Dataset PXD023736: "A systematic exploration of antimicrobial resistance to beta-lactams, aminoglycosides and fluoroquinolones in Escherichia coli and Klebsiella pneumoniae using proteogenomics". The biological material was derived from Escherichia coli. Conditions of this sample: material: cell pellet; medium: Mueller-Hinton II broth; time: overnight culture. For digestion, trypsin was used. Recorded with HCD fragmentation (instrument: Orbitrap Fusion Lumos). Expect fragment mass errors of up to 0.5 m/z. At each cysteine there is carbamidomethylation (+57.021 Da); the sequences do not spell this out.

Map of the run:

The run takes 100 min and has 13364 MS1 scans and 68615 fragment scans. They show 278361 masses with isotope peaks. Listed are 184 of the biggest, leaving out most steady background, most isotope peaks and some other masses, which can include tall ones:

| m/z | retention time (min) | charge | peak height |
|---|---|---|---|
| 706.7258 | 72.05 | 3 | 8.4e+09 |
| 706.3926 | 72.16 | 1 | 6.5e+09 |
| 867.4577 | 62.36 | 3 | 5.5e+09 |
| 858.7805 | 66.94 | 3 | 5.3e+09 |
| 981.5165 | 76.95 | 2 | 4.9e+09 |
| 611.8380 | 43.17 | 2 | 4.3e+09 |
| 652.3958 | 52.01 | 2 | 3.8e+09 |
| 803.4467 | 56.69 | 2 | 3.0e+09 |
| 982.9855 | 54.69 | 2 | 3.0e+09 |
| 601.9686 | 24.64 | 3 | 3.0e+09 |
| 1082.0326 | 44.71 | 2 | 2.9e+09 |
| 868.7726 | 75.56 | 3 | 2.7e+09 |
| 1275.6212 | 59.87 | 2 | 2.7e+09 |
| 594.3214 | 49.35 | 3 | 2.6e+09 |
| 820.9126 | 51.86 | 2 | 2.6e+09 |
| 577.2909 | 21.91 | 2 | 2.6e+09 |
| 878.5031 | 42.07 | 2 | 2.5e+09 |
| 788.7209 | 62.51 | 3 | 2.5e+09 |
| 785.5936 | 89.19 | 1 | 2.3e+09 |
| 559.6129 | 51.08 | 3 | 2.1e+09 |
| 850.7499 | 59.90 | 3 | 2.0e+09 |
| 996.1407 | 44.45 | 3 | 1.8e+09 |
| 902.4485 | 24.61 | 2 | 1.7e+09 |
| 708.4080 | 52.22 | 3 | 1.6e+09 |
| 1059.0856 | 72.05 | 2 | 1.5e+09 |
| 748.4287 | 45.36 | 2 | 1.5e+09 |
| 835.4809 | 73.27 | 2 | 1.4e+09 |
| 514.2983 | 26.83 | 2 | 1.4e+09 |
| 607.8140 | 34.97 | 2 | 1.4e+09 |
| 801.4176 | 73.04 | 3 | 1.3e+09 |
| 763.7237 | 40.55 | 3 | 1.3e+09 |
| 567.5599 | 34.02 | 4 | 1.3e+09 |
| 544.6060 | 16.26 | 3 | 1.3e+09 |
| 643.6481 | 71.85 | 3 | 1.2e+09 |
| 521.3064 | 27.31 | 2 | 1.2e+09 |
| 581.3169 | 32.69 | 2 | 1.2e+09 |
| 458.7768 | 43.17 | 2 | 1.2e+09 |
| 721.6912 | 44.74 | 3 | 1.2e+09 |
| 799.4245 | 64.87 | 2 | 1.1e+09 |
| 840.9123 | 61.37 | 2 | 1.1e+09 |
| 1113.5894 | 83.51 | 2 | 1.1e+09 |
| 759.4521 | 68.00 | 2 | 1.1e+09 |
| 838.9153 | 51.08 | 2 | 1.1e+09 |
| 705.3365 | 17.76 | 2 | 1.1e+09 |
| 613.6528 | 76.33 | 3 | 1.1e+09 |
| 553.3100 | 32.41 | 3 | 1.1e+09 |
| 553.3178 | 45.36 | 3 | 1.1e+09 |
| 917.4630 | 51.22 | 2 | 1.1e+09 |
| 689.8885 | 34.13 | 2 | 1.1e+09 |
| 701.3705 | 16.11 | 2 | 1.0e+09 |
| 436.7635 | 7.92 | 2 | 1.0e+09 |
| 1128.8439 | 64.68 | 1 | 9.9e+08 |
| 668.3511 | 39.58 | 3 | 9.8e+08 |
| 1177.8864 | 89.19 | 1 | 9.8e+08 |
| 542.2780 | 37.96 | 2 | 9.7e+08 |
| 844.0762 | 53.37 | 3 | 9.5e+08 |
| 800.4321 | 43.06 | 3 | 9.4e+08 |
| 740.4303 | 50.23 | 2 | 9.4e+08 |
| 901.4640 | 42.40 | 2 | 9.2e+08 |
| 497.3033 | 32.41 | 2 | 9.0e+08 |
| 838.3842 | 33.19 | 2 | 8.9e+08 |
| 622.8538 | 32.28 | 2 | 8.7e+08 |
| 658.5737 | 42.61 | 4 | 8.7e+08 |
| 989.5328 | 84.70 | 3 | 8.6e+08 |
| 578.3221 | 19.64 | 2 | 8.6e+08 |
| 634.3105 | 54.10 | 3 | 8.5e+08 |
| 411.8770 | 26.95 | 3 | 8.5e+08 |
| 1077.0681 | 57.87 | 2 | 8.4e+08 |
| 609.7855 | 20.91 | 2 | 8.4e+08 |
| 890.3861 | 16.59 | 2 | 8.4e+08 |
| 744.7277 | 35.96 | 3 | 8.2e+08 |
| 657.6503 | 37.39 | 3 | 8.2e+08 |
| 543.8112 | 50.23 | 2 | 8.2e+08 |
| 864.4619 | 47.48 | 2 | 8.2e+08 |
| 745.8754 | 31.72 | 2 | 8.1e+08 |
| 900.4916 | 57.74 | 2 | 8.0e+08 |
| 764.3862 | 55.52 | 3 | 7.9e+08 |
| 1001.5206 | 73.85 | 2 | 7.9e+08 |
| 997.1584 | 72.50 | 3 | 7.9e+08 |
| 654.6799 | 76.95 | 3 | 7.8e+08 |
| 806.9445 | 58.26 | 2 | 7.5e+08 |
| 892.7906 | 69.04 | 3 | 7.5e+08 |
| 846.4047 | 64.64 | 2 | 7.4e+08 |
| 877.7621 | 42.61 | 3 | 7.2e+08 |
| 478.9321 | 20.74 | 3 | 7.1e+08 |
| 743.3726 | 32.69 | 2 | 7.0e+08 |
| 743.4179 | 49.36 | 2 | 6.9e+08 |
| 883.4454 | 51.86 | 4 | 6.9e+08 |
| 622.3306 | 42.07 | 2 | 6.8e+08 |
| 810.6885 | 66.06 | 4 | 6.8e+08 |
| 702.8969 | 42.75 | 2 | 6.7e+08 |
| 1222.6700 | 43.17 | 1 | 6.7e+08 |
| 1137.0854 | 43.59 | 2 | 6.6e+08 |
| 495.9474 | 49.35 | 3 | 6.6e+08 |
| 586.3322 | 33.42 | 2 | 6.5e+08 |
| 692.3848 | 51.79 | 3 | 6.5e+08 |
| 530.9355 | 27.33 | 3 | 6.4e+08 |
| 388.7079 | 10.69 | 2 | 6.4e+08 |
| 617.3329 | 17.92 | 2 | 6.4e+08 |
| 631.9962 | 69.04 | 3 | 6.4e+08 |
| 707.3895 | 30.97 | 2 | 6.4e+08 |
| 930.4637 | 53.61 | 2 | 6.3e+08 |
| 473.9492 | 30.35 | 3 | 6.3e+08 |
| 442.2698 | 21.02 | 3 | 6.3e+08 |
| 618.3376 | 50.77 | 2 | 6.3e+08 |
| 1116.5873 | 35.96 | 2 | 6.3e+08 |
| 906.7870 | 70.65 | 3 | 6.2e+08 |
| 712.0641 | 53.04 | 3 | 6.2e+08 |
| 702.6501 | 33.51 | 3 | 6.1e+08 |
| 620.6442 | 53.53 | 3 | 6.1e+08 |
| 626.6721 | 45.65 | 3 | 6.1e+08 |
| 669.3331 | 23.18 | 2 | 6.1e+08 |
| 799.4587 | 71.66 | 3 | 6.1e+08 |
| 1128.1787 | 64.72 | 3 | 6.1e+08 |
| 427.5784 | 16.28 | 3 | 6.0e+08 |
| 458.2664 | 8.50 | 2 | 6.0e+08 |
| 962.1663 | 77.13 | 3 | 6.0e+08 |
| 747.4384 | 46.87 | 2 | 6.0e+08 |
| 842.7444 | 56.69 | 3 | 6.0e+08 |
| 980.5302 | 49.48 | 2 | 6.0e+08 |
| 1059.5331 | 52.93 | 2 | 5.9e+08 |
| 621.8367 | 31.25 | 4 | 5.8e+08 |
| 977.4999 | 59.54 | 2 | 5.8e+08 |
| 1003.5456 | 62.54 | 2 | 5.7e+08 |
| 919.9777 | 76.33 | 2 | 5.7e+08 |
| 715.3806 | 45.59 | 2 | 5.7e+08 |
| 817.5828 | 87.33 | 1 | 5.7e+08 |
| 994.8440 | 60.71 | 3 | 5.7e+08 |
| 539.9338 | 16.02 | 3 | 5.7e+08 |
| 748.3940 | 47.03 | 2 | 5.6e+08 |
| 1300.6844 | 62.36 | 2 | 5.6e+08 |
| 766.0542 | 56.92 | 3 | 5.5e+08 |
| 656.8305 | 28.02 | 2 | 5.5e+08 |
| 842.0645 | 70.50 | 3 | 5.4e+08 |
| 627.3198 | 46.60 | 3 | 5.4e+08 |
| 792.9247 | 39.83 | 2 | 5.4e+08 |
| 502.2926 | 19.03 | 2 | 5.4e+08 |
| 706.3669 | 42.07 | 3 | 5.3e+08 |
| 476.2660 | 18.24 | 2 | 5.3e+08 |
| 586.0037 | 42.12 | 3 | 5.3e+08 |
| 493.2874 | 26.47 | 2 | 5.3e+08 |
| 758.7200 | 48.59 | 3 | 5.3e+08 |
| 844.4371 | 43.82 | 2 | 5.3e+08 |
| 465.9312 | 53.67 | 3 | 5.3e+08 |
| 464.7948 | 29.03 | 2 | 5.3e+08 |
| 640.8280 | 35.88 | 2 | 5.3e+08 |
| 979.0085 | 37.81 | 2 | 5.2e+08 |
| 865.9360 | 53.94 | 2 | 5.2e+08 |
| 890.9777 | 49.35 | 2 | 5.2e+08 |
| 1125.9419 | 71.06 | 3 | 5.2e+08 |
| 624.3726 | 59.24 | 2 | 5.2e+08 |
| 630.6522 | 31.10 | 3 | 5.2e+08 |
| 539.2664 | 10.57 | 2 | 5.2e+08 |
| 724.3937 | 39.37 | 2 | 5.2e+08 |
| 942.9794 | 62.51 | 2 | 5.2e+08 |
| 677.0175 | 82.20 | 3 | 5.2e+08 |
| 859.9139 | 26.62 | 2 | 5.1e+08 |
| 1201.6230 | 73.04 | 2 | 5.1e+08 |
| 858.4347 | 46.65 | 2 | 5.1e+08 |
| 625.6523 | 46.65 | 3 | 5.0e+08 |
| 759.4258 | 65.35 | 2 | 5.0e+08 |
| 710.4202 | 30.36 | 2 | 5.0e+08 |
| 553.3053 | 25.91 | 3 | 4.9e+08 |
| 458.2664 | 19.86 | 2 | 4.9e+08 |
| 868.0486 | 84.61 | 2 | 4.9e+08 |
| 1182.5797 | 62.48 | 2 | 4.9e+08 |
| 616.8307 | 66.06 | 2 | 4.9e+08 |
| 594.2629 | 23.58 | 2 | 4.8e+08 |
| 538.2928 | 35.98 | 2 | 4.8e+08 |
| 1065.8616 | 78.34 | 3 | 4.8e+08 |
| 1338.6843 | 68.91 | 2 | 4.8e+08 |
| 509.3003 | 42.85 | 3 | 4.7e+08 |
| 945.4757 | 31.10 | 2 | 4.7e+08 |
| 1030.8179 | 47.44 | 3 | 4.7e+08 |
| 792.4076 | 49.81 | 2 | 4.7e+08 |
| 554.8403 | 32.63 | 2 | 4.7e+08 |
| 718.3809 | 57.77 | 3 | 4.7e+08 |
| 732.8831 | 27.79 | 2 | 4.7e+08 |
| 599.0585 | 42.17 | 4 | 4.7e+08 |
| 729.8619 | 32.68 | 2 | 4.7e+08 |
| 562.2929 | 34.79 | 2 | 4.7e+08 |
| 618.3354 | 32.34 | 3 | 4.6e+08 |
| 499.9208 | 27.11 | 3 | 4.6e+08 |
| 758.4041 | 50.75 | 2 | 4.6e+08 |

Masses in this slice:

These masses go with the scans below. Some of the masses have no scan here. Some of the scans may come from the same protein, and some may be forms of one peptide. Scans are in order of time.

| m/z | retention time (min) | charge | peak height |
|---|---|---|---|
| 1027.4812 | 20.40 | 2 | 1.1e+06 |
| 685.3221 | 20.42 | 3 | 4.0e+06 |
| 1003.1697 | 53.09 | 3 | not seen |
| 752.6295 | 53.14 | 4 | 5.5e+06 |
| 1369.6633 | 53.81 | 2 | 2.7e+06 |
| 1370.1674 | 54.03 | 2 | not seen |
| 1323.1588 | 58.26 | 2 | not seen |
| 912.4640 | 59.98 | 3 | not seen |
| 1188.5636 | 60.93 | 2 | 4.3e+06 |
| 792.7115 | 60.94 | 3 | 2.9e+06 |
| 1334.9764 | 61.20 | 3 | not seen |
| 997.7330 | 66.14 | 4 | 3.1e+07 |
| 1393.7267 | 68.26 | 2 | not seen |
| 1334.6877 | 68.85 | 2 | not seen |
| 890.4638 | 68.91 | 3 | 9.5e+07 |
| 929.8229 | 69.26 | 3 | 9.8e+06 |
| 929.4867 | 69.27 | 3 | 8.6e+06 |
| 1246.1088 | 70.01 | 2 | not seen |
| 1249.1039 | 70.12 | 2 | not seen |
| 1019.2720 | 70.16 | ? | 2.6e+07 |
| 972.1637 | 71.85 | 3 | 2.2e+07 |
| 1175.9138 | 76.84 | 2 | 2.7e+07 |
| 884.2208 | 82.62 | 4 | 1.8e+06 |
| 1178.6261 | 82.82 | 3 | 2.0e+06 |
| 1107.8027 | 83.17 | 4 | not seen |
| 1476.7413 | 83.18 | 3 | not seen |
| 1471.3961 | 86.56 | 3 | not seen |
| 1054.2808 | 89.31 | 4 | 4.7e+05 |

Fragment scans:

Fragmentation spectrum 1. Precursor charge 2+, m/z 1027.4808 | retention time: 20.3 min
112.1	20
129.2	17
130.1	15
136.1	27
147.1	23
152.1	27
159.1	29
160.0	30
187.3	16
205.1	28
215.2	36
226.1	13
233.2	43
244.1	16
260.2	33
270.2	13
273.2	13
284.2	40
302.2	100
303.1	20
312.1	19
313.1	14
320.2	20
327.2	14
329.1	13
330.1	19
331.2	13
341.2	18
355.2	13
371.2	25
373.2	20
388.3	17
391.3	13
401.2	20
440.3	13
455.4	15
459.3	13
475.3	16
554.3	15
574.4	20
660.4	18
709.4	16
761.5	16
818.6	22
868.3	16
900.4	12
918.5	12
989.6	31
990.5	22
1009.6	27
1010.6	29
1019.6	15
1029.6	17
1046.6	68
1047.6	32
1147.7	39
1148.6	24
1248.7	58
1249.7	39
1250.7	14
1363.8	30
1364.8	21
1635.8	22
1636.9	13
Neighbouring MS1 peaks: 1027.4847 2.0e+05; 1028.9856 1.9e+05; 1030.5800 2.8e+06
Peaks accounted for:
m/z 129.2: y1-18
m/z 147.1: y1
m/z 205.1: a2
m/z 215.2: b2-18
m/z 233.2: b2
m/z 260.2: y2
m/z 302.2: b3-18
m/z 320.2: b3
m/z 391.3: a4
m/z 459.3: b5-17
m/z 574.4: y10(2+)
m/z 660.4: y5
m/z 761.5: y6
m/z 818.6: y15(2+)
m/z 989.6: y8
m/z 1029.6: y9-17
m/z 1046.6: y9
m/z 1047.6: y9 iso1
m/z 1147.7: y10
m/z 1148.6: y10 iso1
m/z 1248.7: y11
m/z 1249.7: y11 iso1
m/z 1363.8: y12
m/z 1364.8: y12 iso1
m/z 1635.8: y15
m/z 1636.9: y15 iso1
First choice: MTSVGSQDTTGPMTRDELK - 99%
Source protein: Aconitate hydratase B (acnB, P36683)

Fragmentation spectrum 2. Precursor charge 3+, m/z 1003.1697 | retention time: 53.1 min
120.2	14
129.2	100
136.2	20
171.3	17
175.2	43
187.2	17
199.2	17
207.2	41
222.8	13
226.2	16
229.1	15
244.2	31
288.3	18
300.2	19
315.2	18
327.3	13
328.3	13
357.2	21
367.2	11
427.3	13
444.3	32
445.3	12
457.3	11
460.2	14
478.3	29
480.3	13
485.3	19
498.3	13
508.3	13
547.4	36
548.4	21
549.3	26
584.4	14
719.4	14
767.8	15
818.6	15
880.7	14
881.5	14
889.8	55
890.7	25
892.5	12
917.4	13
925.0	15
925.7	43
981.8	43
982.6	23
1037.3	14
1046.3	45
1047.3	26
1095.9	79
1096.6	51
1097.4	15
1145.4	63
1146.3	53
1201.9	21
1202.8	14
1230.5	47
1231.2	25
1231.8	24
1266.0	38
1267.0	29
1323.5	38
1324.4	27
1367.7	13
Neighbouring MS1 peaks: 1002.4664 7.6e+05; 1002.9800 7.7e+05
Peaks accounted for:
m/z 120.2: imm(F)
m/z 175.2: y1
m/z 207.2: a2
m/z 222.8: y3(2+)
m/z 288.3: y2
m/z 427.3: y3-17
m/z 444.3: y3
m/z 445.3: y3 iso1
m/z 460.2: b4-18
m/z 478.3: b4
m/z 549.3: b5
m/z 719.4: b7
m/z 767.8: y13(2+)
m/z 818.6: b8
m/z 889.8: y15(2+)
m/z 917.4: b9
m/z 925.0: y16(2+)
m/z 981.8: y17(2+)
m/z 1046.3: y18(2+)
m/z 1095.9: y19(2+)
m/z 1145.4: y20(2+)
m/z 1201.9: y21(2+)
m/z 1230.5: y22(2+)
m/z 1266.0: y23(2+)
m/z 1323.5: y24(2+)
First choice: SFKDAGLVVEIAPFGGECSQNEIDRLR - 99%
Source protein: Glycerol dehydrogenase (gldA, P0A9S5)

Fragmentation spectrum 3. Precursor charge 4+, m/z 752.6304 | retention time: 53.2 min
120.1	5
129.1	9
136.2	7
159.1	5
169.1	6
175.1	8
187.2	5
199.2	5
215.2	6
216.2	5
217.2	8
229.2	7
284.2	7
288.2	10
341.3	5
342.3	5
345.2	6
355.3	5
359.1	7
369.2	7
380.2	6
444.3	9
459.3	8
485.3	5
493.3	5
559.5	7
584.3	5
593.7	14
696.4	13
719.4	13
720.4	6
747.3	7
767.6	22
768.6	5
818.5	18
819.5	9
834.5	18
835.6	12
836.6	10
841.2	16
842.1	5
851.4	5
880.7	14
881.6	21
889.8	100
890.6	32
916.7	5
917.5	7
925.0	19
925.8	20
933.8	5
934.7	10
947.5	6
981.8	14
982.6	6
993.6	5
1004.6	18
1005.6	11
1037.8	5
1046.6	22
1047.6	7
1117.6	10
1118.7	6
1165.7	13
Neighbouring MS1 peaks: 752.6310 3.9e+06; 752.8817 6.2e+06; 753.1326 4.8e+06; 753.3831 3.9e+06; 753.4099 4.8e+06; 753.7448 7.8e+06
Same neutral mass as scan 2, at another charge and at about the same time. Recurring here: that scan's b9, y1, y2, y3, y13(2+), y15(2+), y16(2+) and y17(2+).
Peaks accounted for:
m/z 120.1: imm(F)
m/z 175.1: y1
m/z 217.2: b2-18
m/z 288.2: y2
m/z 345.2: b3-18
m/z 444.3: y3
m/z 459.3: b9(2+)
m/z 559.5: y4
m/z 719.4: b7
m/z 720.4: b7 iso1
m/z 767.6: y13(2+)
m/z 818.5: b8
m/z 819.5: b8 iso1
m/z 841.2: y14(2+)
m/z 889.8: y15(2+)
m/z 917.5: b9
m/z 925.0: y16(2+)
m/z 981.8: y17(2+)
m/z 1046.6: b10
m/z 1047.6: b10 iso1
First choice: SFKDAGLVVEIAPFGGECSQNEIDRLR - 99%
Source protein: Glycerol dehydrogenase (gldA, P0A9S5)

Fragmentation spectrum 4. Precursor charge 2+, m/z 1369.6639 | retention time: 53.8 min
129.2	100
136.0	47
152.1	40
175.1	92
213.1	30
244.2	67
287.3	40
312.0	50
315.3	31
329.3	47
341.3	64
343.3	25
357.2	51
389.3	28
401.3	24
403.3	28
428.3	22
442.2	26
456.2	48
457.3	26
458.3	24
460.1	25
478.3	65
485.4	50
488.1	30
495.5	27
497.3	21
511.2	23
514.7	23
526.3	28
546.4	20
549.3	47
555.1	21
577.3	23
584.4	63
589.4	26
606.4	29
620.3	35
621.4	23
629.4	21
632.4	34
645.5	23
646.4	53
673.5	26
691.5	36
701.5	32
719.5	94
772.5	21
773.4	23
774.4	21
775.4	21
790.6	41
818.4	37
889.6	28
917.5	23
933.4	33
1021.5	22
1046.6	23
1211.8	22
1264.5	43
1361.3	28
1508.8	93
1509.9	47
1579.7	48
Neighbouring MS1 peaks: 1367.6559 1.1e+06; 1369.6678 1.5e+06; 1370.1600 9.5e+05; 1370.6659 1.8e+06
Against scan 2, this peptide measures about 269.17 Da lighter. The peaks in common include that scan's b4, b5, b7, b8, b9 and y1. Shifted by that mass, divided by the ion's charge: that scan's y16(2+) to 790.6 (y14(2+) here).
Peaks accounted for:
m/z 175.1: y1
m/z 403.3: y3
m/z 460.1: b4-18
m/z 478.3: b4
m/z 549.3: b5
m/z 589.4: b6-17
m/z 606.4: b6
m/z 629.4: y5-17
m/z 646.4: y5
m/z 701.5: b7-18
m/z 719.5: b7
m/z 774.4: y6
m/z 790.6: y14(2+)
m/z 818.4: b8
m/z 889.6: a9
m/z 917.5: b9
m/z 1021.5: y8
m/z 1046.6: b10
m/z 1264.5: y11
m/z 1508.8: y13
m/z 1509.9: y13 iso1
m/z 1579.7: y14
First choice: SFKDAGLVVEIAPFGGECSQNEIDR - 99%
Source protein: Glycerol dehydrogenase (gldA, P0A9S5)

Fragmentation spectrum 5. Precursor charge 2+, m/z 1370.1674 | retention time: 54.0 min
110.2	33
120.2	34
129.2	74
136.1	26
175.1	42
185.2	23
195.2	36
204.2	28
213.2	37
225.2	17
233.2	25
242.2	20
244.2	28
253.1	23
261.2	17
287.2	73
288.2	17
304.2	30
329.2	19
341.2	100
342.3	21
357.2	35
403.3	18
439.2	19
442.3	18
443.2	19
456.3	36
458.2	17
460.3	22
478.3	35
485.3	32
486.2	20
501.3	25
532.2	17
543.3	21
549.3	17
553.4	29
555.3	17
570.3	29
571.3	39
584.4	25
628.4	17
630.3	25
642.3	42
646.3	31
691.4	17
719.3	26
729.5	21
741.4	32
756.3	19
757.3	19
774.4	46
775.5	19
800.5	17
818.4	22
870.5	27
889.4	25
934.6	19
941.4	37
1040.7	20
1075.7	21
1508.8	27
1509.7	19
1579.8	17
Peaks accounted for:
m/z 120.2: imm(F)
m/z 175.1: y1
m/z 403.3: y3
m/z 460.3: b4-18
m/z 478.3: b4
m/z 532.2: b5-17 or y4
m/z 549.3: b5
m/z 646.3: y5
m/z 691.4: a7
m/z 719.3: b7
m/z 756.3: y6-18
m/z 774.4: y6
m/z 775.5: y6 iso1
m/z 800.5: b8-18
m/z 818.4: b8
m/z 1508.8: y13
m/z 1509.7: y13 iso1
m/z 1579.8: y14
First choice: SFKDAGLVVEIAPFGGECSQNEIDR via the M+1 peak - 90%
Source protein: Glycerol dehydrogenase (gldA, P0A9S5)

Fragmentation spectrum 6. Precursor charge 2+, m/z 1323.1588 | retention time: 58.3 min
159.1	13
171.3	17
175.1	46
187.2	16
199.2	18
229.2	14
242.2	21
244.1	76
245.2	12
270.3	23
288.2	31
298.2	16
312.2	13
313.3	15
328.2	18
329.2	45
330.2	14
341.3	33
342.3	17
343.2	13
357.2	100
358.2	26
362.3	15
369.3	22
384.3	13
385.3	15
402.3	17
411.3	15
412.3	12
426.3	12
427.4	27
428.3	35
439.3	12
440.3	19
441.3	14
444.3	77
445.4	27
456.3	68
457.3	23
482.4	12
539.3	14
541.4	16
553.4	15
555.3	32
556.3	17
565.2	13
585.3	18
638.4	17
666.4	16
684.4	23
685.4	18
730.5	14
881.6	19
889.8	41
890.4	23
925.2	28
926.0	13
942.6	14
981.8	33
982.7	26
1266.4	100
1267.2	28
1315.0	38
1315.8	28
Relative to scan 2, the neutral mass is about 362.18 Da lighter. Recurring here: scan 2's y1, y2, y3, y15(2+), y16(2+) and y17(2+). Shifted by that mass: scan 2's b7 to 357.2 (b4 here), b8 to 456.3 (b5 here), b9 to 555.3 (b6 here).
Peaks accounted for:
m/z 159.1: a2
m/z 175.1: y1
m/z 244.1: b3
m/z 270.3: y2-18
m/z 288.2: y2
m/z 329.2: a4
m/z 357.2: b4
m/z 358.2: b4 iso1
m/z 426.3: y3-18
m/z 427.4: y3-17
m/z 428.3: a5
m/z 444.3: y3
m/z 445.4: y3 iso1
m/z 456.3: b5
m/z 457.3: b5 iso1
m/z 541.4: y4-18
m/z 555.3: b6
m/z 666.4: b7-18
m/z 684.4: b7
m/z 889.8: y15(2+)
m/z 925.2: y16(2+)
m/z 981.8: y17(2+)
m/z 1315.0: precursor-17(2+)
First choice: DAGLVVEIAPFGGECSQNEIDRLR - 90%
Source protein: Glycerol dehydrogenase (gldA, P0A9S5)

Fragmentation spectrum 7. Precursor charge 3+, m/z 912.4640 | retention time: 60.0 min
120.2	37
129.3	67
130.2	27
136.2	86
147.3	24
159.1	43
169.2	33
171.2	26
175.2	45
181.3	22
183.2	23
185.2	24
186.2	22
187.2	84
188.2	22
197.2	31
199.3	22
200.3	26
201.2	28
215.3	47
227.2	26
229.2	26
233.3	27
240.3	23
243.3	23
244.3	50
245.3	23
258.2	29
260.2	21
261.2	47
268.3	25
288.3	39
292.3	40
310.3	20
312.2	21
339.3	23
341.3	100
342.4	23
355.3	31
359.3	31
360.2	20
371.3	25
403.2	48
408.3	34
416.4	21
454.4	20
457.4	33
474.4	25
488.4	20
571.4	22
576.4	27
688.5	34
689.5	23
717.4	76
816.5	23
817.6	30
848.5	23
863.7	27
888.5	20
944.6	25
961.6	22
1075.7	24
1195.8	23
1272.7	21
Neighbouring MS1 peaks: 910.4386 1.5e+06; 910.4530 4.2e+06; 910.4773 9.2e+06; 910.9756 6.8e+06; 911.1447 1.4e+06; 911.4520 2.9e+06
Peaks accounted for:
m/z 136.2: imm(Y)
m/z 175.2: y1
m/z 187.2: a2
m/z 197.2: b2-18
m/z 215.3: b2
m/z 288.3: y2
m/z 341.3: y3-18
m/z 359.3: y3
m/z 474.4: y4
m/z 488.4: b4-18
m/z 576.4: y15(3+)
m/z 688.5: y6
m/z 816.5: y7
m/z 863.7: y15(2+)
m/z 944.6: y8
m/z 1272.7: y11
First choice: TIYQIEMMPEKVDNVQQTLDALR - 90%
Source protein: Peptidoglycan D,D-transpeptidase MrdA (mrdA, P0AD67)

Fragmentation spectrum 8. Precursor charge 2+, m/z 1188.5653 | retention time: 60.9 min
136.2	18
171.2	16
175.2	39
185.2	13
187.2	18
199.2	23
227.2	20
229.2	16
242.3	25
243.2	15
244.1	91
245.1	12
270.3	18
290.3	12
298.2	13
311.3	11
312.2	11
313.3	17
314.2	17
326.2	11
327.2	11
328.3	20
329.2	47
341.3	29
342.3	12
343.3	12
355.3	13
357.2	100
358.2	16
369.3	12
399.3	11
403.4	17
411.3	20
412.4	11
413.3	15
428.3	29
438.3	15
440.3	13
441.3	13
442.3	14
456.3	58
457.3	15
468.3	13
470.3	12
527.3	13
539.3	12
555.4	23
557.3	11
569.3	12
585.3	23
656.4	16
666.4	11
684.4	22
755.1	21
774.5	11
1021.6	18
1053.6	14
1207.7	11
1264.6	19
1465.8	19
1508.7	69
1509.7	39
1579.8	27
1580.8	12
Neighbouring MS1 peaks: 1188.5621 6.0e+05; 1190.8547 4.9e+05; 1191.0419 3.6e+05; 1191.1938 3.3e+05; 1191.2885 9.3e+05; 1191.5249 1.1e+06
Relative to scan 6, this peptide measures about 269.19 Da lighter. Shared peaks include that scan's b3, b4, b5, b6, b7 and y1. Moved by the same mass, divided by the ion's charge: that scan's y15(2+) to 755.1 (y13(2+) here).
Peaks accounted for:
m/z 175.2: y1
m/z 187.2: b2
m/z 244.1: b3
m/z 290.3: y2
m/z 329.2: a4
m/z 357.2: b4
m/z 358.2: b4 iso1
m/z 403.4: y3
m/z 428.3: a5
m/z 438.3: b5-18
m/z 456.3: b5
m/z 457.3: b5 iso1
m/z 527.3: a6
m/z 555.4: b6
m/z 656.4: a7
m/z 666.4: b7-18
m/z 684.4: b7
m/z 755.1: y13(2+)
m/z 774.5: y6
m/z 1021.6: y8
m/z 1207.7: y10
m/z 1264.6: y11
m/z 1508.7: y13
m/z 1509.7: y13 iso1
m/z 1579.8: y14
m/z 1580.8: y14 iso1
First choice: DAGLVVEIAPFGGECSQNEIDR - 99%
Source protein: Glycerol dehydrogenase (gldA, P0A9S5)

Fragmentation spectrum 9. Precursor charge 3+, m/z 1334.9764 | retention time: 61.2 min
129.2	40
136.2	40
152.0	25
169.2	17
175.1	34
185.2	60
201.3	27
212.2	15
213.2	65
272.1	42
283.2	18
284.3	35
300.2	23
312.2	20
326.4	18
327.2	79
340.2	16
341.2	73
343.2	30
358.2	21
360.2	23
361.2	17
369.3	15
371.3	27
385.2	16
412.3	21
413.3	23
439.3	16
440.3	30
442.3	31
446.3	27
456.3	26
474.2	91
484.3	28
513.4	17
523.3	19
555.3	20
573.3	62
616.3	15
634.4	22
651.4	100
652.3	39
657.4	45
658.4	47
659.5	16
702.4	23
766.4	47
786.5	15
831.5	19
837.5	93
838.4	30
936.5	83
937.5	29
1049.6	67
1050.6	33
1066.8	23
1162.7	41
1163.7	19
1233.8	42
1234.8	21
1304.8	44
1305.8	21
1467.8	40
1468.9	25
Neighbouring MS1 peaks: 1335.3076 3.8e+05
Peaks accounted for:
m/z 136.2: imm(Y)
m/z 175.1: y1
m/z 185.2: a2
m/z 213.2: b2
m/z 284.3: b3
m/z 326.4: y5(2+)
m/z 343.2: y3-17
m/z 358.2: b7(2+)
m/z 360.2: y3
m/z 413.3: b4
m/z 484.3: b5
m/z 523.3: y4
m/z 555.3: b6
m/z 634.4: y5-17
m/z 651.4: y5
m/z 652.3: y5 iso1
m/z 766.4: y6
m/z 786.5: b8
m/z 837.5: y7
m/z 838.4: y7 iso1
m/z 936.5: y8
m/z 937.5: y8 iso1
m/z 1049.6: y9
m/z 1050.6: y9 iso1
m/z 1162.7: y10
m/z 1163.7: y10 iso1
m/z 1233.8: y11
m/z 1234.8: y11 iso1
m/z 1304.8: y12
m/z 1305.8: y12 iso1
m/z 1467.8: y13
m/z 1468.9: y13 iso1
First choice: IVAEAACAEGETIHNM[Oxidation]PGGATPDQVYAALLVADQYGQR - 98%
Source protein: Glycerol dehydrogenase (gldA, P0A9S5)

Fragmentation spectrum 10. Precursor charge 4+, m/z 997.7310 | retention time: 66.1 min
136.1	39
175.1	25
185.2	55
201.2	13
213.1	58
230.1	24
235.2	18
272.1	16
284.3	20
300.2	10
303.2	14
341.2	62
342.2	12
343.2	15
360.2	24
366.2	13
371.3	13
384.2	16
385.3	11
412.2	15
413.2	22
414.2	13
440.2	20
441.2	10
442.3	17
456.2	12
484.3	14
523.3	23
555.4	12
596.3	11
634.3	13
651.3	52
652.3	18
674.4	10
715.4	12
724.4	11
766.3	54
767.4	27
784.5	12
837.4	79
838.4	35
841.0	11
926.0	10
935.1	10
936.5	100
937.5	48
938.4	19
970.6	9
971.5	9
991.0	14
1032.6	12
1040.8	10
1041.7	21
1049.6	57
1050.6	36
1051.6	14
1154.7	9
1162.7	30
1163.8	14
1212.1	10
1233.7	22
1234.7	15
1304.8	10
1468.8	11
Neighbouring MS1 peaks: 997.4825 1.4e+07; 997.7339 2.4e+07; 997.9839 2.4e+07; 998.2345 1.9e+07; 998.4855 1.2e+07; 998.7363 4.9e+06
Peaks accounted for:
m/z 136.1: imm(Y)
m/z 175.1: y1
m/z 185.2: a2
m/z 213.1: b2
m/z 284.3: b3
m/z 303.2: y2
m/z 343.2: y3-17
m/z 360.2: y3
m/z 413.2: b4
m/z 484.3: b5
m/z 523.3: y4
m/z 555.4: b6
m/z 634.3: y5-17
m/z 651.3: y5
m/z 652.3: y5 iso1
m/z 715.4: b7
m/z 766.3: y6
m/z 767.4: y6 iso1
m/z 837.4: y7
m/z 838.4: y7 iso1
m/z 936.5: y8
m/z 937.5: y8 iso1
m/z 1049.6: y9
m/z 1050.6: y9 iso1
m/z 1162.7: y10
m/z 1163.8: y10 iso1
m/z 1233.7: y11
m/z 1234.7: y11 iso1
m/z 1304.8: y12
First choice: IVAEAACAEGETIHNMPGGATPDQVYAALLVADQYGQR via the M+1 peak - 45% / IVAEAACAEGETIHN[Deamidated]MPGGATPDQVYAALLVADQYGQR - 40%
Source protein: Glycerol dehydrogenase (gldA, P0A9S5)

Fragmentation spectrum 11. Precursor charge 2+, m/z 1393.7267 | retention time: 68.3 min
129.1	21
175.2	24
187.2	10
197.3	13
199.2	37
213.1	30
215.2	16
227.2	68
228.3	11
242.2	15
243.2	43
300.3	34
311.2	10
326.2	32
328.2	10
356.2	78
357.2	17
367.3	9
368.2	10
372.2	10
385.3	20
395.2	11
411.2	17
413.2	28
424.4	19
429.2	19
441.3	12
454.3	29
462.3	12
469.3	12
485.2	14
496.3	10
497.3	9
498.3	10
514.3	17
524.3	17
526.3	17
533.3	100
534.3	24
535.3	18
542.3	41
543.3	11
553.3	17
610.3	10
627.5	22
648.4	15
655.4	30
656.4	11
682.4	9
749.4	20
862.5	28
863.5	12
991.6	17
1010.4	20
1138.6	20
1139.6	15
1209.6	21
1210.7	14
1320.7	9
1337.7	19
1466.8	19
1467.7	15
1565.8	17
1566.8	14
Peaks accounted for:
m/z 175.2: y1
m/z 199.2: a2
m/z 227.2: b2
m/z 328.2: a3
m/z 356.2: b3
m/z 441.3: a4
m/z 462.3: y4
m/z 469.3: b4
m/z 533.3: y5
m/z 534.3: y5 iso1
m/z 627.5: a6
m/z 648.4: y6
m/z 655.4: b6
m/z 656.4: b6 iso1
m/z 749.4: y7
m/z 862.5: y8
m/z 863.5: y8 iso1
m/z 991.6: y9
m/z 1138.6: y10
m/z 1139.6: y10 iso1
m/z 1209.6: y11
m/z 1210.7: y11 iso1
m/z 1320.7: b12
m/z 1337.7: y12
m/z 1466.8: y13
m/z 1467.7: y13 iso1
m/z 1565.8: y14
m/z 1566.8: y14 iso1
First choice: ILEIEGLPDLKVEQAFELTDASAER - 99%
Source protein: Aconitate hydratase B (acnB, P36683)

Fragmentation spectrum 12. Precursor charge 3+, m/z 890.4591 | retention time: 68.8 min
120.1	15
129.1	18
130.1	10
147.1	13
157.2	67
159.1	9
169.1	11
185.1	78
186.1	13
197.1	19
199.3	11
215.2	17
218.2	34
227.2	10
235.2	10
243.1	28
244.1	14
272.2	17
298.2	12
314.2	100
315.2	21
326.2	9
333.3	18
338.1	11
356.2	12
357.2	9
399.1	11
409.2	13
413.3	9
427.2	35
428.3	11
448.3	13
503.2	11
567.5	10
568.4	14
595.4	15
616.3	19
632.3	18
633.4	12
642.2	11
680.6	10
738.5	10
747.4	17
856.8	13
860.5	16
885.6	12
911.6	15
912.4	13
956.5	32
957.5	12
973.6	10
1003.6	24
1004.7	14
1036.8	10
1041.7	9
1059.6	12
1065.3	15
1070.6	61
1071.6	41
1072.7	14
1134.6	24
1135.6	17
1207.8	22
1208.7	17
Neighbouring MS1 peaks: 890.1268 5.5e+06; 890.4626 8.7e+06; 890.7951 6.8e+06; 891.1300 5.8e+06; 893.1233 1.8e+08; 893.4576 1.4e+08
Peaks accounted for:
m/z 129.1: y1-18
m/z 147.1: y1
m/z 157.2: a2
m/z 185.1: b2
m/z 218.2: y2
m/z 314.2: b3
m/z 333.3: y3
m/z 427.2: b4
m/z 428.3: b4 iso1
m/z 448.3: y4
m/z 632.3: y6
m/z 747.4: y7
m/z 856.8: y16(2+)
m/z 860.5: y8
m/z 911.6: y17-18(2+)
m/z 956.5: y9-17
m/z 973.6: y9
m/z 1036.8: y19(2+)
m/z 1065.3: y20(2+)
m/z 1070.6: y10
m/z 1207.8: y11
m/z 1208.7: y11 iso1
First choice: AIELLGTMQGGYNIHPLIDALDDAK via the M+1 peak - 60% / AIELLGTMQGGYN[Deamidated]IHPLIDALDDAK - 25%
Source protein: Aconitate hydratase B (acnB, P36683), if the peptide is right

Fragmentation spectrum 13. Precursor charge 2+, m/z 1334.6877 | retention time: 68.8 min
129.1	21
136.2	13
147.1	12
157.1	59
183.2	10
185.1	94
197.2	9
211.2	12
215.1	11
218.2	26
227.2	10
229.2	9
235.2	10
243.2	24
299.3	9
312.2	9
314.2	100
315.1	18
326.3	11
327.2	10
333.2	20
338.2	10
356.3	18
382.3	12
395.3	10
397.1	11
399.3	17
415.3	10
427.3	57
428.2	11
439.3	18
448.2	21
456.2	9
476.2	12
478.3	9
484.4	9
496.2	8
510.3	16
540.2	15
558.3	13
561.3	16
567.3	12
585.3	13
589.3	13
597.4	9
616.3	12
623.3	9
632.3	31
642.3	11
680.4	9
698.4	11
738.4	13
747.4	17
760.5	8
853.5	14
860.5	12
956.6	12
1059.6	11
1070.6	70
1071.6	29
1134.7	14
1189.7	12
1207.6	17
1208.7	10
Peaks accounted for:
m/z 129.1: y1-18
m/z 136.2: imm(Y)
m/z 147.1: y1
m/z 157.1: a2
m/z 185.1: b2
m/z 218.2: y2
m/z 314.2: b3
m/z 333.2: y3
m/z 399.3: a4
m/z 427.3: b4
m/z 428.2: b4 iso1
m/z 448.2: y4
m/z 540.2: b5
m/z 561.3: y5
m/z 597.4: b6
m/z 632.3: y6
m/z 680.4: b7-18
m/z 698.4: b7
m/z 747.4: y7
m/z 860.5: y8
m/z 956.6: y9-17
m/z 1070.6: y10
m/z 1071.6: b11
m/z 1189.7: y11-18
m/z 1207.6: y11
m/z 1208.7: y11 iso1
First choice: AIELLGTMQGGYNIHPLIDALDDAK - 99%
Source protein: Aconitate hydratase B (acnB, P36683)

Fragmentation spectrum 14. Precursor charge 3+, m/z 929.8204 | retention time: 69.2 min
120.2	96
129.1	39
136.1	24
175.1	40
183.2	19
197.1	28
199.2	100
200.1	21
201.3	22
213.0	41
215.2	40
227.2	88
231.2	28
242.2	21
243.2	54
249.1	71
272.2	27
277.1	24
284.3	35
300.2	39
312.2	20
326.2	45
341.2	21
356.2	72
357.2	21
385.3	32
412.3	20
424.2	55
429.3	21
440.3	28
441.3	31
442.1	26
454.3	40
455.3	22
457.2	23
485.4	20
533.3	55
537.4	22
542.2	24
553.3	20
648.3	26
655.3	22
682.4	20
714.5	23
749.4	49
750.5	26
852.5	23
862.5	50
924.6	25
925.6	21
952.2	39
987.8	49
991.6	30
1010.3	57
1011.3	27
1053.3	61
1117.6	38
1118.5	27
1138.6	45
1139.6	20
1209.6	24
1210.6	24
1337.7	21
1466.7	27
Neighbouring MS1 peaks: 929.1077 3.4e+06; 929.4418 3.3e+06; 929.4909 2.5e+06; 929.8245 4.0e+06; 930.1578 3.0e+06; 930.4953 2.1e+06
Peaks accounted for:
m/z 120.2: imm(F)
m/z 175.1: y1
m/z 199.2: a2
m/z 227.2: b2
m/z 356.2: b3
m/z 357.2: b3 iso1
m/z 533.3: y5
m/z 648.3: y6
m/z 655.3: b6
m/z 749.4: y7
m/z 750.5: y7 iso1
m/z 862.5: y8
m/z 991.6: y9
m/z 1010.3: y18(2+)
m/z 1138.6: y10
m/z 1139.6: y10 iso1
m/z 1209.6: y11
m/z 1466.7: y13
First choice: ILEIEGLPDLKVEQAFELTDASAER via the M+1 peak - 90%
Source protein: Aconitate hydratase B (acnB, P36683)

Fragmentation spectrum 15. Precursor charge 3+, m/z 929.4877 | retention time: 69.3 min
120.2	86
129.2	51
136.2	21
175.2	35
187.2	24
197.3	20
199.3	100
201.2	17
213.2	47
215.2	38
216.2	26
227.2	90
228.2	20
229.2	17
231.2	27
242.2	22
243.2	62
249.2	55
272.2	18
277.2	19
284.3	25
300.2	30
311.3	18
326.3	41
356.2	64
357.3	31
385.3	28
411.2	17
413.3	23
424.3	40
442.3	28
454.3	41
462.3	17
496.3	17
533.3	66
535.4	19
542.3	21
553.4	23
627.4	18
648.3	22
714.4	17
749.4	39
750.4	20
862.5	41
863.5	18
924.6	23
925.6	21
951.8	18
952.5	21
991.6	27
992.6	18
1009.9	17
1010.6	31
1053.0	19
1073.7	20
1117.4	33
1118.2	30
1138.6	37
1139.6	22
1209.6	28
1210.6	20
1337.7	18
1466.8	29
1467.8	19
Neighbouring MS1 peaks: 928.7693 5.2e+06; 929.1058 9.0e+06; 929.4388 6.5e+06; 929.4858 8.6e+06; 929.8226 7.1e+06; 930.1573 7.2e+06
Same neutral mass as scan 11, in a different charge state. The peaks in common include that scan's y6, y7, y8, y9, y10, y11, y12 and y13.
Peaks accounted for:
m/z 120.2: imm(F)
m/z 175.2: y1
m/z 199.3: a2
m/z 227.2: b2
m/z 356.2: b3
m/z 462.3: y4
m/z 496.3: y9(2+)
m/z 533.3: y5
m/z 627.4: a6
m/z 648.3: y6
m/z 749.4: y7
m/z 750.4: y7 iso1
m/z 862.5: y8
m/z 863.5: y8 iso1
m/z 952.5: a9 or y17-18(2+)
m/z 991.6: y9
m/z 992.6: y9 iso1
m/z 1138.6: y10
m/z 1139.6: y10 iso1
m/z 1209.6: y11
m/z 1210.6: y11 iso1
m/z 1337.7: y12
m/z 1466.8: y13
m/z 1467.8: y13 iso1
First choice: ILEIEGLPDLKVEQAFELTDASAER - 99%
Source protein: Aconitate hydratase B (acnB, P36683)

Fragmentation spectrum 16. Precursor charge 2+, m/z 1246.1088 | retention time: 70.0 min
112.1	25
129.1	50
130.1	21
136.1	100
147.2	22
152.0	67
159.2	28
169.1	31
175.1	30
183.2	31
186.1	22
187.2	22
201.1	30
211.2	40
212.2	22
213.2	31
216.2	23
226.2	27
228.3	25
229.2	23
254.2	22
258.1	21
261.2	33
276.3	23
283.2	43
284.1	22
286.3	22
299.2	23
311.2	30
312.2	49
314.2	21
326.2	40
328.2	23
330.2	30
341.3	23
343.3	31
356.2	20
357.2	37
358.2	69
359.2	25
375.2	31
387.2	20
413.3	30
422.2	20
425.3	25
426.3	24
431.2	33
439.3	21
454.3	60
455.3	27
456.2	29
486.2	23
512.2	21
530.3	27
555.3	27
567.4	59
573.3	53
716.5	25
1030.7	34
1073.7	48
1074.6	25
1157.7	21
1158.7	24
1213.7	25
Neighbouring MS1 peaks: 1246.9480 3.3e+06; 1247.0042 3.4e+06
Peaks accounted for: nothing assigned
First choice: not identified

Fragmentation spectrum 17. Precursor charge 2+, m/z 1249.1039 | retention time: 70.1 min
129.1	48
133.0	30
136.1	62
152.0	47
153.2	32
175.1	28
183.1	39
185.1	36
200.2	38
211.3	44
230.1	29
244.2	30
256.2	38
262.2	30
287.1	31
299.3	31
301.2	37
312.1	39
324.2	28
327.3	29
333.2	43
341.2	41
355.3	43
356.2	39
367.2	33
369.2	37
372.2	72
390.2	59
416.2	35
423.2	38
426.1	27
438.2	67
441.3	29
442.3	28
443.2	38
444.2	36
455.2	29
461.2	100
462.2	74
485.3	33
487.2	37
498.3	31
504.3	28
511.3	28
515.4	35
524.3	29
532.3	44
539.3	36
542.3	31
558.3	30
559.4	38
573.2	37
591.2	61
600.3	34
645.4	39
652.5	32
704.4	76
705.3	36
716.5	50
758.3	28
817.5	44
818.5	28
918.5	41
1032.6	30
Peaks accounted for:
m/z 129.1: y1-18
m/z 133.0: a1
m/z 136.1: imm(Y)
m/z 244.2: b2-18
m/z 262.2: b2
m/z 333.2: y3
m/z 372.2: b3-18
m/z 390.2: b3
m/z 443.2: b4-18
m/z 461.2: b4
m/z 504.3: a5
m/z 532.3: b5
m/z 591.2: y5
m/z 645.4: b6
m/z 704.4: y6
m/z 705.3: y6 iso1
m/z 716.5: b7
m/z 817.5: y7
m/z 818.5: y7 iso1
m/z 918.5: y8
m/z 1032.6: y9
First choice: CTQAALALAELCYNTLLEEGEK - 99%
Source protein: Glycerol dehydrogenase (gldA, P0A9S5)

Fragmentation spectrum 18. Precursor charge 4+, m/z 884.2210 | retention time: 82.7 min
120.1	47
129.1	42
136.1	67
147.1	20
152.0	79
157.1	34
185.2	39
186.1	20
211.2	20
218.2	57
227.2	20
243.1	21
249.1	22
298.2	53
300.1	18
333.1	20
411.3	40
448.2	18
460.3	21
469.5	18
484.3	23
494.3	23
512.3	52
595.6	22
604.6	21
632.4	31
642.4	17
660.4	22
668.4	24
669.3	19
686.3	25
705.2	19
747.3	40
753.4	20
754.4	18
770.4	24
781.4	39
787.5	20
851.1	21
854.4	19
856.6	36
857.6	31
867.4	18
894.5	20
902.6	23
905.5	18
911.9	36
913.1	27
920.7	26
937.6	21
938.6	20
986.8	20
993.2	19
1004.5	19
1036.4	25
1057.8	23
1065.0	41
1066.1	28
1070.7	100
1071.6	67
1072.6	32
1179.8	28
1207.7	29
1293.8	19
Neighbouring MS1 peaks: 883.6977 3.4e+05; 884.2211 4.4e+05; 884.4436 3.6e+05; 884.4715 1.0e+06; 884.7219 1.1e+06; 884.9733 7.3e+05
Against scan 13, this peptide measures about 865.49 Da heavier. Recurring here: scan 13's y1, y2, y3, y4, y6, y7, y10 and y11. Moved by the same mass: scan 13's b3 to 1179.8 (b11 here).
Peaks accounted for:
m/z 129.1: y1-18
m/z 136.1: imm(Y)
m/z 147.1: y1
m/z 157.1: a2
m/z 185.2: b2
m/z 218.2: y2
m/z 298.2: b3
m/z 333.1: y3
m/z 411.3: b4
m/z 448.2: y4
m/z 469.5: b9(2+)
m/z 484.3: a5
m/z 494.3: b5-18
m/z 512.3: b5
m/z 604.6: y11(2+)
m/z 632.4: y6
m/z 747.3: y7
m/z 856.6: y16(2+)
m/z 911.9: b17(2+)
m/z 920.7: y17(2+)
m/z 937.6: b9
m/z 1065.0: y20(2+)
m/z 1070.7: y10
m/z 1071.6: y10 iso1
m/z 1179.8: b11
m/z 1207.7: y11
First choice: SPLLTPEKAIELLGTMQGGYNIHPLIDALDDAK - 99%
Source protein: Aconitate hydratase B (acnB, P36683)

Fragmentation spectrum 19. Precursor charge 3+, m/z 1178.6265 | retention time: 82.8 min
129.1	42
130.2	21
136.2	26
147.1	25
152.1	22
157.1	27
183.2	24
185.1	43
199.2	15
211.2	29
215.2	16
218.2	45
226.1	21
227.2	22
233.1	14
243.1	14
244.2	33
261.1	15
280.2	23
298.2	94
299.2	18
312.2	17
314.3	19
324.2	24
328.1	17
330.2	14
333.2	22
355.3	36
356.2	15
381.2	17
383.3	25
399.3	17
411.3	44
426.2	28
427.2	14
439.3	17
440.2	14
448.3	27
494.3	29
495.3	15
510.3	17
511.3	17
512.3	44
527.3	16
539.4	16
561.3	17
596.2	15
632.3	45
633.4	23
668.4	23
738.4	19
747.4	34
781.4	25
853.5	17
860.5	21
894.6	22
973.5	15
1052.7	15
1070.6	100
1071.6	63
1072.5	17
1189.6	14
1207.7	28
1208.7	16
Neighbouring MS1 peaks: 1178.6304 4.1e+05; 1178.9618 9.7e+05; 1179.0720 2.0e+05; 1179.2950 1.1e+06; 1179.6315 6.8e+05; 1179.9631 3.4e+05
Same neutral mass as scan 18, in a different charge state and at about the same time. The peaks in common include scan 18's y1, y2, y3, y4, y6, y7, y10 and y11.
Peaks accounted for:
m/z 129.1: y1-18
m/z 136.2: imm(Y)
m/z 147.1: y1
m/z 157.1: a2
m/z 185.1: b2
m/z 218.2: y2
m/z 280.2: b3-18
m/z 298.2: b3
m/z 333.2: y3
m/z 383.3: a4
m/z 411.3: b4
m/z 448.3: y4
m/z 494.3: b5-18
m/z 512.3: b5
m/z 561.3: y5
m/z 632.3: y6
m/z 633.4: y6 iso1
m/z 738.4: b7
m/z 747.4: y7
m/z 860.5: y8
m/z 973.5: y9
m/z 1070.6: y10
m/z 1071.6: y10 iso1
m/z 1189.6: y11-18
m/z 1207.7: y11
m/z 1208.7: y11 iso1
First choice: SPLLTPEKAIELLGTMQGGYNIHPLIDALDDAK - 99%
Source protein: Aconitate hydratase B (acnB, P36683)

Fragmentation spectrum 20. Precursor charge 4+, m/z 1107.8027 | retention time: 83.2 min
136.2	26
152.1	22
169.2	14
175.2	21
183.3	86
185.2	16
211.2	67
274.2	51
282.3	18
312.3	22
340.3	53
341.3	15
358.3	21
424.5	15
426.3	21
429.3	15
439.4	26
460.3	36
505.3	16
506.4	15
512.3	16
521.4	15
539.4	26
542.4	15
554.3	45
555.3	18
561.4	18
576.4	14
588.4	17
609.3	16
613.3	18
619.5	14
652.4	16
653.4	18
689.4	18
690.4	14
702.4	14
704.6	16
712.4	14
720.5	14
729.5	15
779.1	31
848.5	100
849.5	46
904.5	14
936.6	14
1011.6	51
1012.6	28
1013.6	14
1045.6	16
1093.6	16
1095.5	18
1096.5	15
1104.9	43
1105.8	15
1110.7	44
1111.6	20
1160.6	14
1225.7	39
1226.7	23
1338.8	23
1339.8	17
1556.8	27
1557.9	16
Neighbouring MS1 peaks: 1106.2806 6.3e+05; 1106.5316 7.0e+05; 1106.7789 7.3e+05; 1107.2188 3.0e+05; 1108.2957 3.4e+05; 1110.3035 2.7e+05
Peaks accounted for:
m/z 136.2: imm(Y)
m/z 175.2: y1
m/z 185.2: b2
m/z 274.2: y2
m/z 282.3: b3
m/z 460.3: y4
m/z 542.4: b5
m/z 588.4: y5
m/z 613.3: y10(2+)
m/z 689.4: b6
m/z 704.6: b13(2+)
m/z 848.5: y7
m/z 849.5: y7 iso1
m/z 904.5: b8
m/z 1011.6: y8
m/z 1012.6: y8 iso1
m/z 1110.7: y9
m/z 1111.6: y9 iso1
m/z 1225.7: y10
m/z 1226.7: y10 iso1
m/z 1338.8: y11
m/z 1339.8: y11 iso1
First choice: IAPIFFNTMEDAGALPIEVDVSNLNM[Oxidation]GDVIDVYPYKGEVR - 50% / IAPIFFNTM[Oxidation]EDAGALPIEVDVSNLNMGDVIDVYPYKGEVR - 35%
Source protein: Aconitate hydratase B (acnB, P36683)

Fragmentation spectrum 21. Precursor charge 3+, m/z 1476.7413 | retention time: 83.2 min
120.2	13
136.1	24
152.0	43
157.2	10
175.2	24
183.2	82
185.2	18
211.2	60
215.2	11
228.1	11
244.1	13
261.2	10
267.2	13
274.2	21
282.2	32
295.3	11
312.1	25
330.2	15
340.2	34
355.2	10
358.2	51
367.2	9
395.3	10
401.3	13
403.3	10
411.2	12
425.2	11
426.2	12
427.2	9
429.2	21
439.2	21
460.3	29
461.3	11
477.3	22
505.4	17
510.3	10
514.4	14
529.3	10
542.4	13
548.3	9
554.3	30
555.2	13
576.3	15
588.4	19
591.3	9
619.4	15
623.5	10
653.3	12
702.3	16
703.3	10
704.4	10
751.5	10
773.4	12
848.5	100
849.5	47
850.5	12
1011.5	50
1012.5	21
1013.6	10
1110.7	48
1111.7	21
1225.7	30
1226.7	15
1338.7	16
Peaks accounted for:
m/z 120.2: imm(F)
m/z 136.1: imm(Y)
m/z 157.2: a2
m/z 175.2: y1
m/z 185.2: b2
m/z 274.2: y2
m/z 282.2: b3
m/z 395.3: b4
m/z 403.3: y3
m/z 460.3: y4
m/z 461.3: y4 iso1
m/z 514.4: a5
m/z 542.4: b5
m/z 588.4: y5
m/z 751.5: y6
m/z 848.5: y7
m/z 849.5: y7 iso1
m/z 1011.5: y8
m/z 1012.5: y8 iso1
m/z 1110.7: y9
m/z 1111.7: y9 iso1
m/z 1225.7: y10
m/z 1226.7: y10 iso1
m/z 1338.7: y11
First choice: IAPIFFNTMEDAGALPIEVDVSNLNM[Oxidation]GDVIDVYPYKGEVR - 60% / IAPIFFNTM[Oxidation]EDAGALPIEVDVSNLNMGDVIDVYPYKGEVR - 30%
Source protein: Aconitate hydratase B (acnB, P36683)

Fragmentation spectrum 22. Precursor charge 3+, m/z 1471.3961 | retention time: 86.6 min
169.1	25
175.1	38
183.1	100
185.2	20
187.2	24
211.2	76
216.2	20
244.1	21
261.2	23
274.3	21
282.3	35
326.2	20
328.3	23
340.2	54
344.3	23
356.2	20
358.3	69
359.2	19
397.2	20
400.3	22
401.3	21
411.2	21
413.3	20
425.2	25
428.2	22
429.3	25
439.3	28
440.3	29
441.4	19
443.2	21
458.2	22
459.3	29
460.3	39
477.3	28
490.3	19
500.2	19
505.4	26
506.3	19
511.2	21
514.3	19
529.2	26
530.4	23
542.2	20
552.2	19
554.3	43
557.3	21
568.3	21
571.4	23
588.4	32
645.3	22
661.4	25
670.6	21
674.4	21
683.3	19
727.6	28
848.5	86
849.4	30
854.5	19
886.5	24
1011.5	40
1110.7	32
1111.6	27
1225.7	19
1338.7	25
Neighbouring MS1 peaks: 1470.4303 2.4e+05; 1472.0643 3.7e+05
Peaks accounted for:
m/z 175.1: y1
m/z 185.2: b2
m/z 274.3: y2
m/z 282.3: b3
m/z 443.2: y4-17
m/z 460.3: y4
m/z 542.2: b5
m/z 588.4: y5
m/z 848.5: y7
m/z 849.4: y7 iso1
m/z 886.5: b8-18
m/z 1011.5: y8
m/z 1110.7: y9
m/z 1111.6: y9 iso1
m/z 1225.7: y10
m/z 1338.7: y11
First choice: IAPIFFNTMEDAGALPIEVDVSNLNMGDVIDVYPYKGEVR - 90%
Source protein: Aconitate hydratase B (acnB, P36683)

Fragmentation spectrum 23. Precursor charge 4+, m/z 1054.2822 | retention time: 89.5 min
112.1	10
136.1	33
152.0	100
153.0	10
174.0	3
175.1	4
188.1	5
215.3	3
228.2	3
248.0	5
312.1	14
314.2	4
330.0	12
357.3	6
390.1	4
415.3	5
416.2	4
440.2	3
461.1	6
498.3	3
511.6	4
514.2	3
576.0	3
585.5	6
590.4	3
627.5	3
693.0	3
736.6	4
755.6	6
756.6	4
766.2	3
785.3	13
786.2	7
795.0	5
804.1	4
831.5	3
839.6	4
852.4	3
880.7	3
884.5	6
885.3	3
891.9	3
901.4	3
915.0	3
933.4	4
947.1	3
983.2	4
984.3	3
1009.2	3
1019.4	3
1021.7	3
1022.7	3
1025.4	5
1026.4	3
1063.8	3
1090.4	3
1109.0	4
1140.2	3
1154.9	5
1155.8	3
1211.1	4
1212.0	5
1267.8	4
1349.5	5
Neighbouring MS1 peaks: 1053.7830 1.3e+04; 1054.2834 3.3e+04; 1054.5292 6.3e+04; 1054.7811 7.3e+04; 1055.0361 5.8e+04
Peaks accounted for:
m/z 136.1: imm(Y)
m/z 175.1: y1
m/z 390.1: b3
m/z 461.1: b4
m/z 514.2: b5-18
m/z 585.5: y5
m/z 785.3: y7
m/z 786.2: y7 iso1
m/z 884.5: y8
m/z 885.3: y8 iso1
m/z 1021.7: y9
m/z 1211.1: y22(2+)
m/z 1267.8: y23(2+)
First choice: CTQAALALAELCYNTLLEEGEKAMLAAEQHVVTPALER - 90%
Source protein: Glycerol dehydrogenase (gldA, P0A9S5)

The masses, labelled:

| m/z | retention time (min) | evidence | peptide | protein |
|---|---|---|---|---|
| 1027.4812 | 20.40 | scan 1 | MTSVGSQDTTGPMTRDELK | acnB |
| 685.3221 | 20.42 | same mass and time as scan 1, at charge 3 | MTSVGSQDTTGPMTRDELK | acnB |
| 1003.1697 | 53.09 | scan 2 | SFKDAGLVVEIAPFGGECSQNEIDRLR | gldA |
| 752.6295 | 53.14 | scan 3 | SFKDAGLVVEIAPFGGECSQNEIDRLR | gldA |
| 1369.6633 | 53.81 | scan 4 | SFKDAGLVVEIAPFGGECSQNEIDR | gldA |
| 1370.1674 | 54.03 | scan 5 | SFKDAGLVVEIAPFGGECSQNEIDR via the M+1 peak | gldA |
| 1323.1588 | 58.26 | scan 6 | DAGLVVEIAPFGGECSQNEIDRLR | gldA |
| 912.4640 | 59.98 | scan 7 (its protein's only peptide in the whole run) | TIYQIEMMPEKVDNVQQTLDALR | mrdA (rests on one peptide) |
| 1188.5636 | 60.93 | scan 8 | DAGLVVEIAPFGGECSQNEIDR | gldA |
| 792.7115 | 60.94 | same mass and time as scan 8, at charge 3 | DAGLVVEIAPFGGECSQNEIDR | gldA |
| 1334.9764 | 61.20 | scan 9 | IVAEAACAEGETIHNM[Oxidation]PGGATPDQVYAALLVADQYGQR | gldA |
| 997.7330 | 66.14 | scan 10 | IVAEAACAEGETIHNMPGGATPDQVYAALLVADQYGQR via the M+1 peak (modification uncertain) | gldA |
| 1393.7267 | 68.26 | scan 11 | ILEIEGLPDLKVEQAFELTDASAER | acnB |
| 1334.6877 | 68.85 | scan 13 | AIELLGTMQGGYNIHPLIDALDDAK | acnB |
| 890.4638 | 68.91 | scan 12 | AIELLGTMQGGYNIHPLIDALDDAK via the M+1 peak (uncertain) | acnB, if the peptide is right |
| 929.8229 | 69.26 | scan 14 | ILEIEGLPDLKVEQAFELTDASAER via the M+1 peak | acnB |
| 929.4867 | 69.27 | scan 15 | ILEIEGLPDLKVEQAFELTDASAER | acnB |
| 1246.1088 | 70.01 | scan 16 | unlabelled | - |
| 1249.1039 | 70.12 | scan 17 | CTQAALALAELCYNTLLEEGEK | gldA |
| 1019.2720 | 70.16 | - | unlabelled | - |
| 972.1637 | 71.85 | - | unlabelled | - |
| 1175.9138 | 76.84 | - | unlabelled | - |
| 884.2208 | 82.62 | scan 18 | SPLLTPEKAIELLGTMQGGYNIHPLIDALDDAK | acnB |
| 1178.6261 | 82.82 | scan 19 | SPLLTPEKAIELLGTMQGGYNIHPLIDALDDAK | acnB |
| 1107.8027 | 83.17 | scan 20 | IAPIFFNTMEDAGALPIEVDVSNLNM[Oxidation]GDVIDVYPYKGEVR (site uncertain) | acnB |
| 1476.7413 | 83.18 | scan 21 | IAPIFFNTMEDAGALPIEVDVSNLNM[Oxidation]GDVIDVYPYKGEVR (site uncertain) | acnB |
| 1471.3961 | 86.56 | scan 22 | IAPIFFNTMEDAGALPIEVDVSNLNMGDVIDVYPYKGEVR | acnB |
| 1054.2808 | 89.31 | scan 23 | CTQAALALAELCYNTLLEEGEKAMLAAEQHVVTPALER | gldA |

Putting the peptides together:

- Scans 1, 11, 13, 14, 15, 18, 19, 20, 21 and 22: 5 peptides of Aconitate hydratase B (acnB, P36683). These scans cover residues 78-110, 278-317, 408-426 and 578-602 of its 865 residues. Scan 12 may belong here too.
- Scans 2, 3, 4, 5, 6, 8, 9, 10, 17 and 23: 7 peptides of Glycerol dehydrogenase (gldA, P0A9S5). These scans cover residues 51-77, 195-232 and 324-361 of its 367 residues.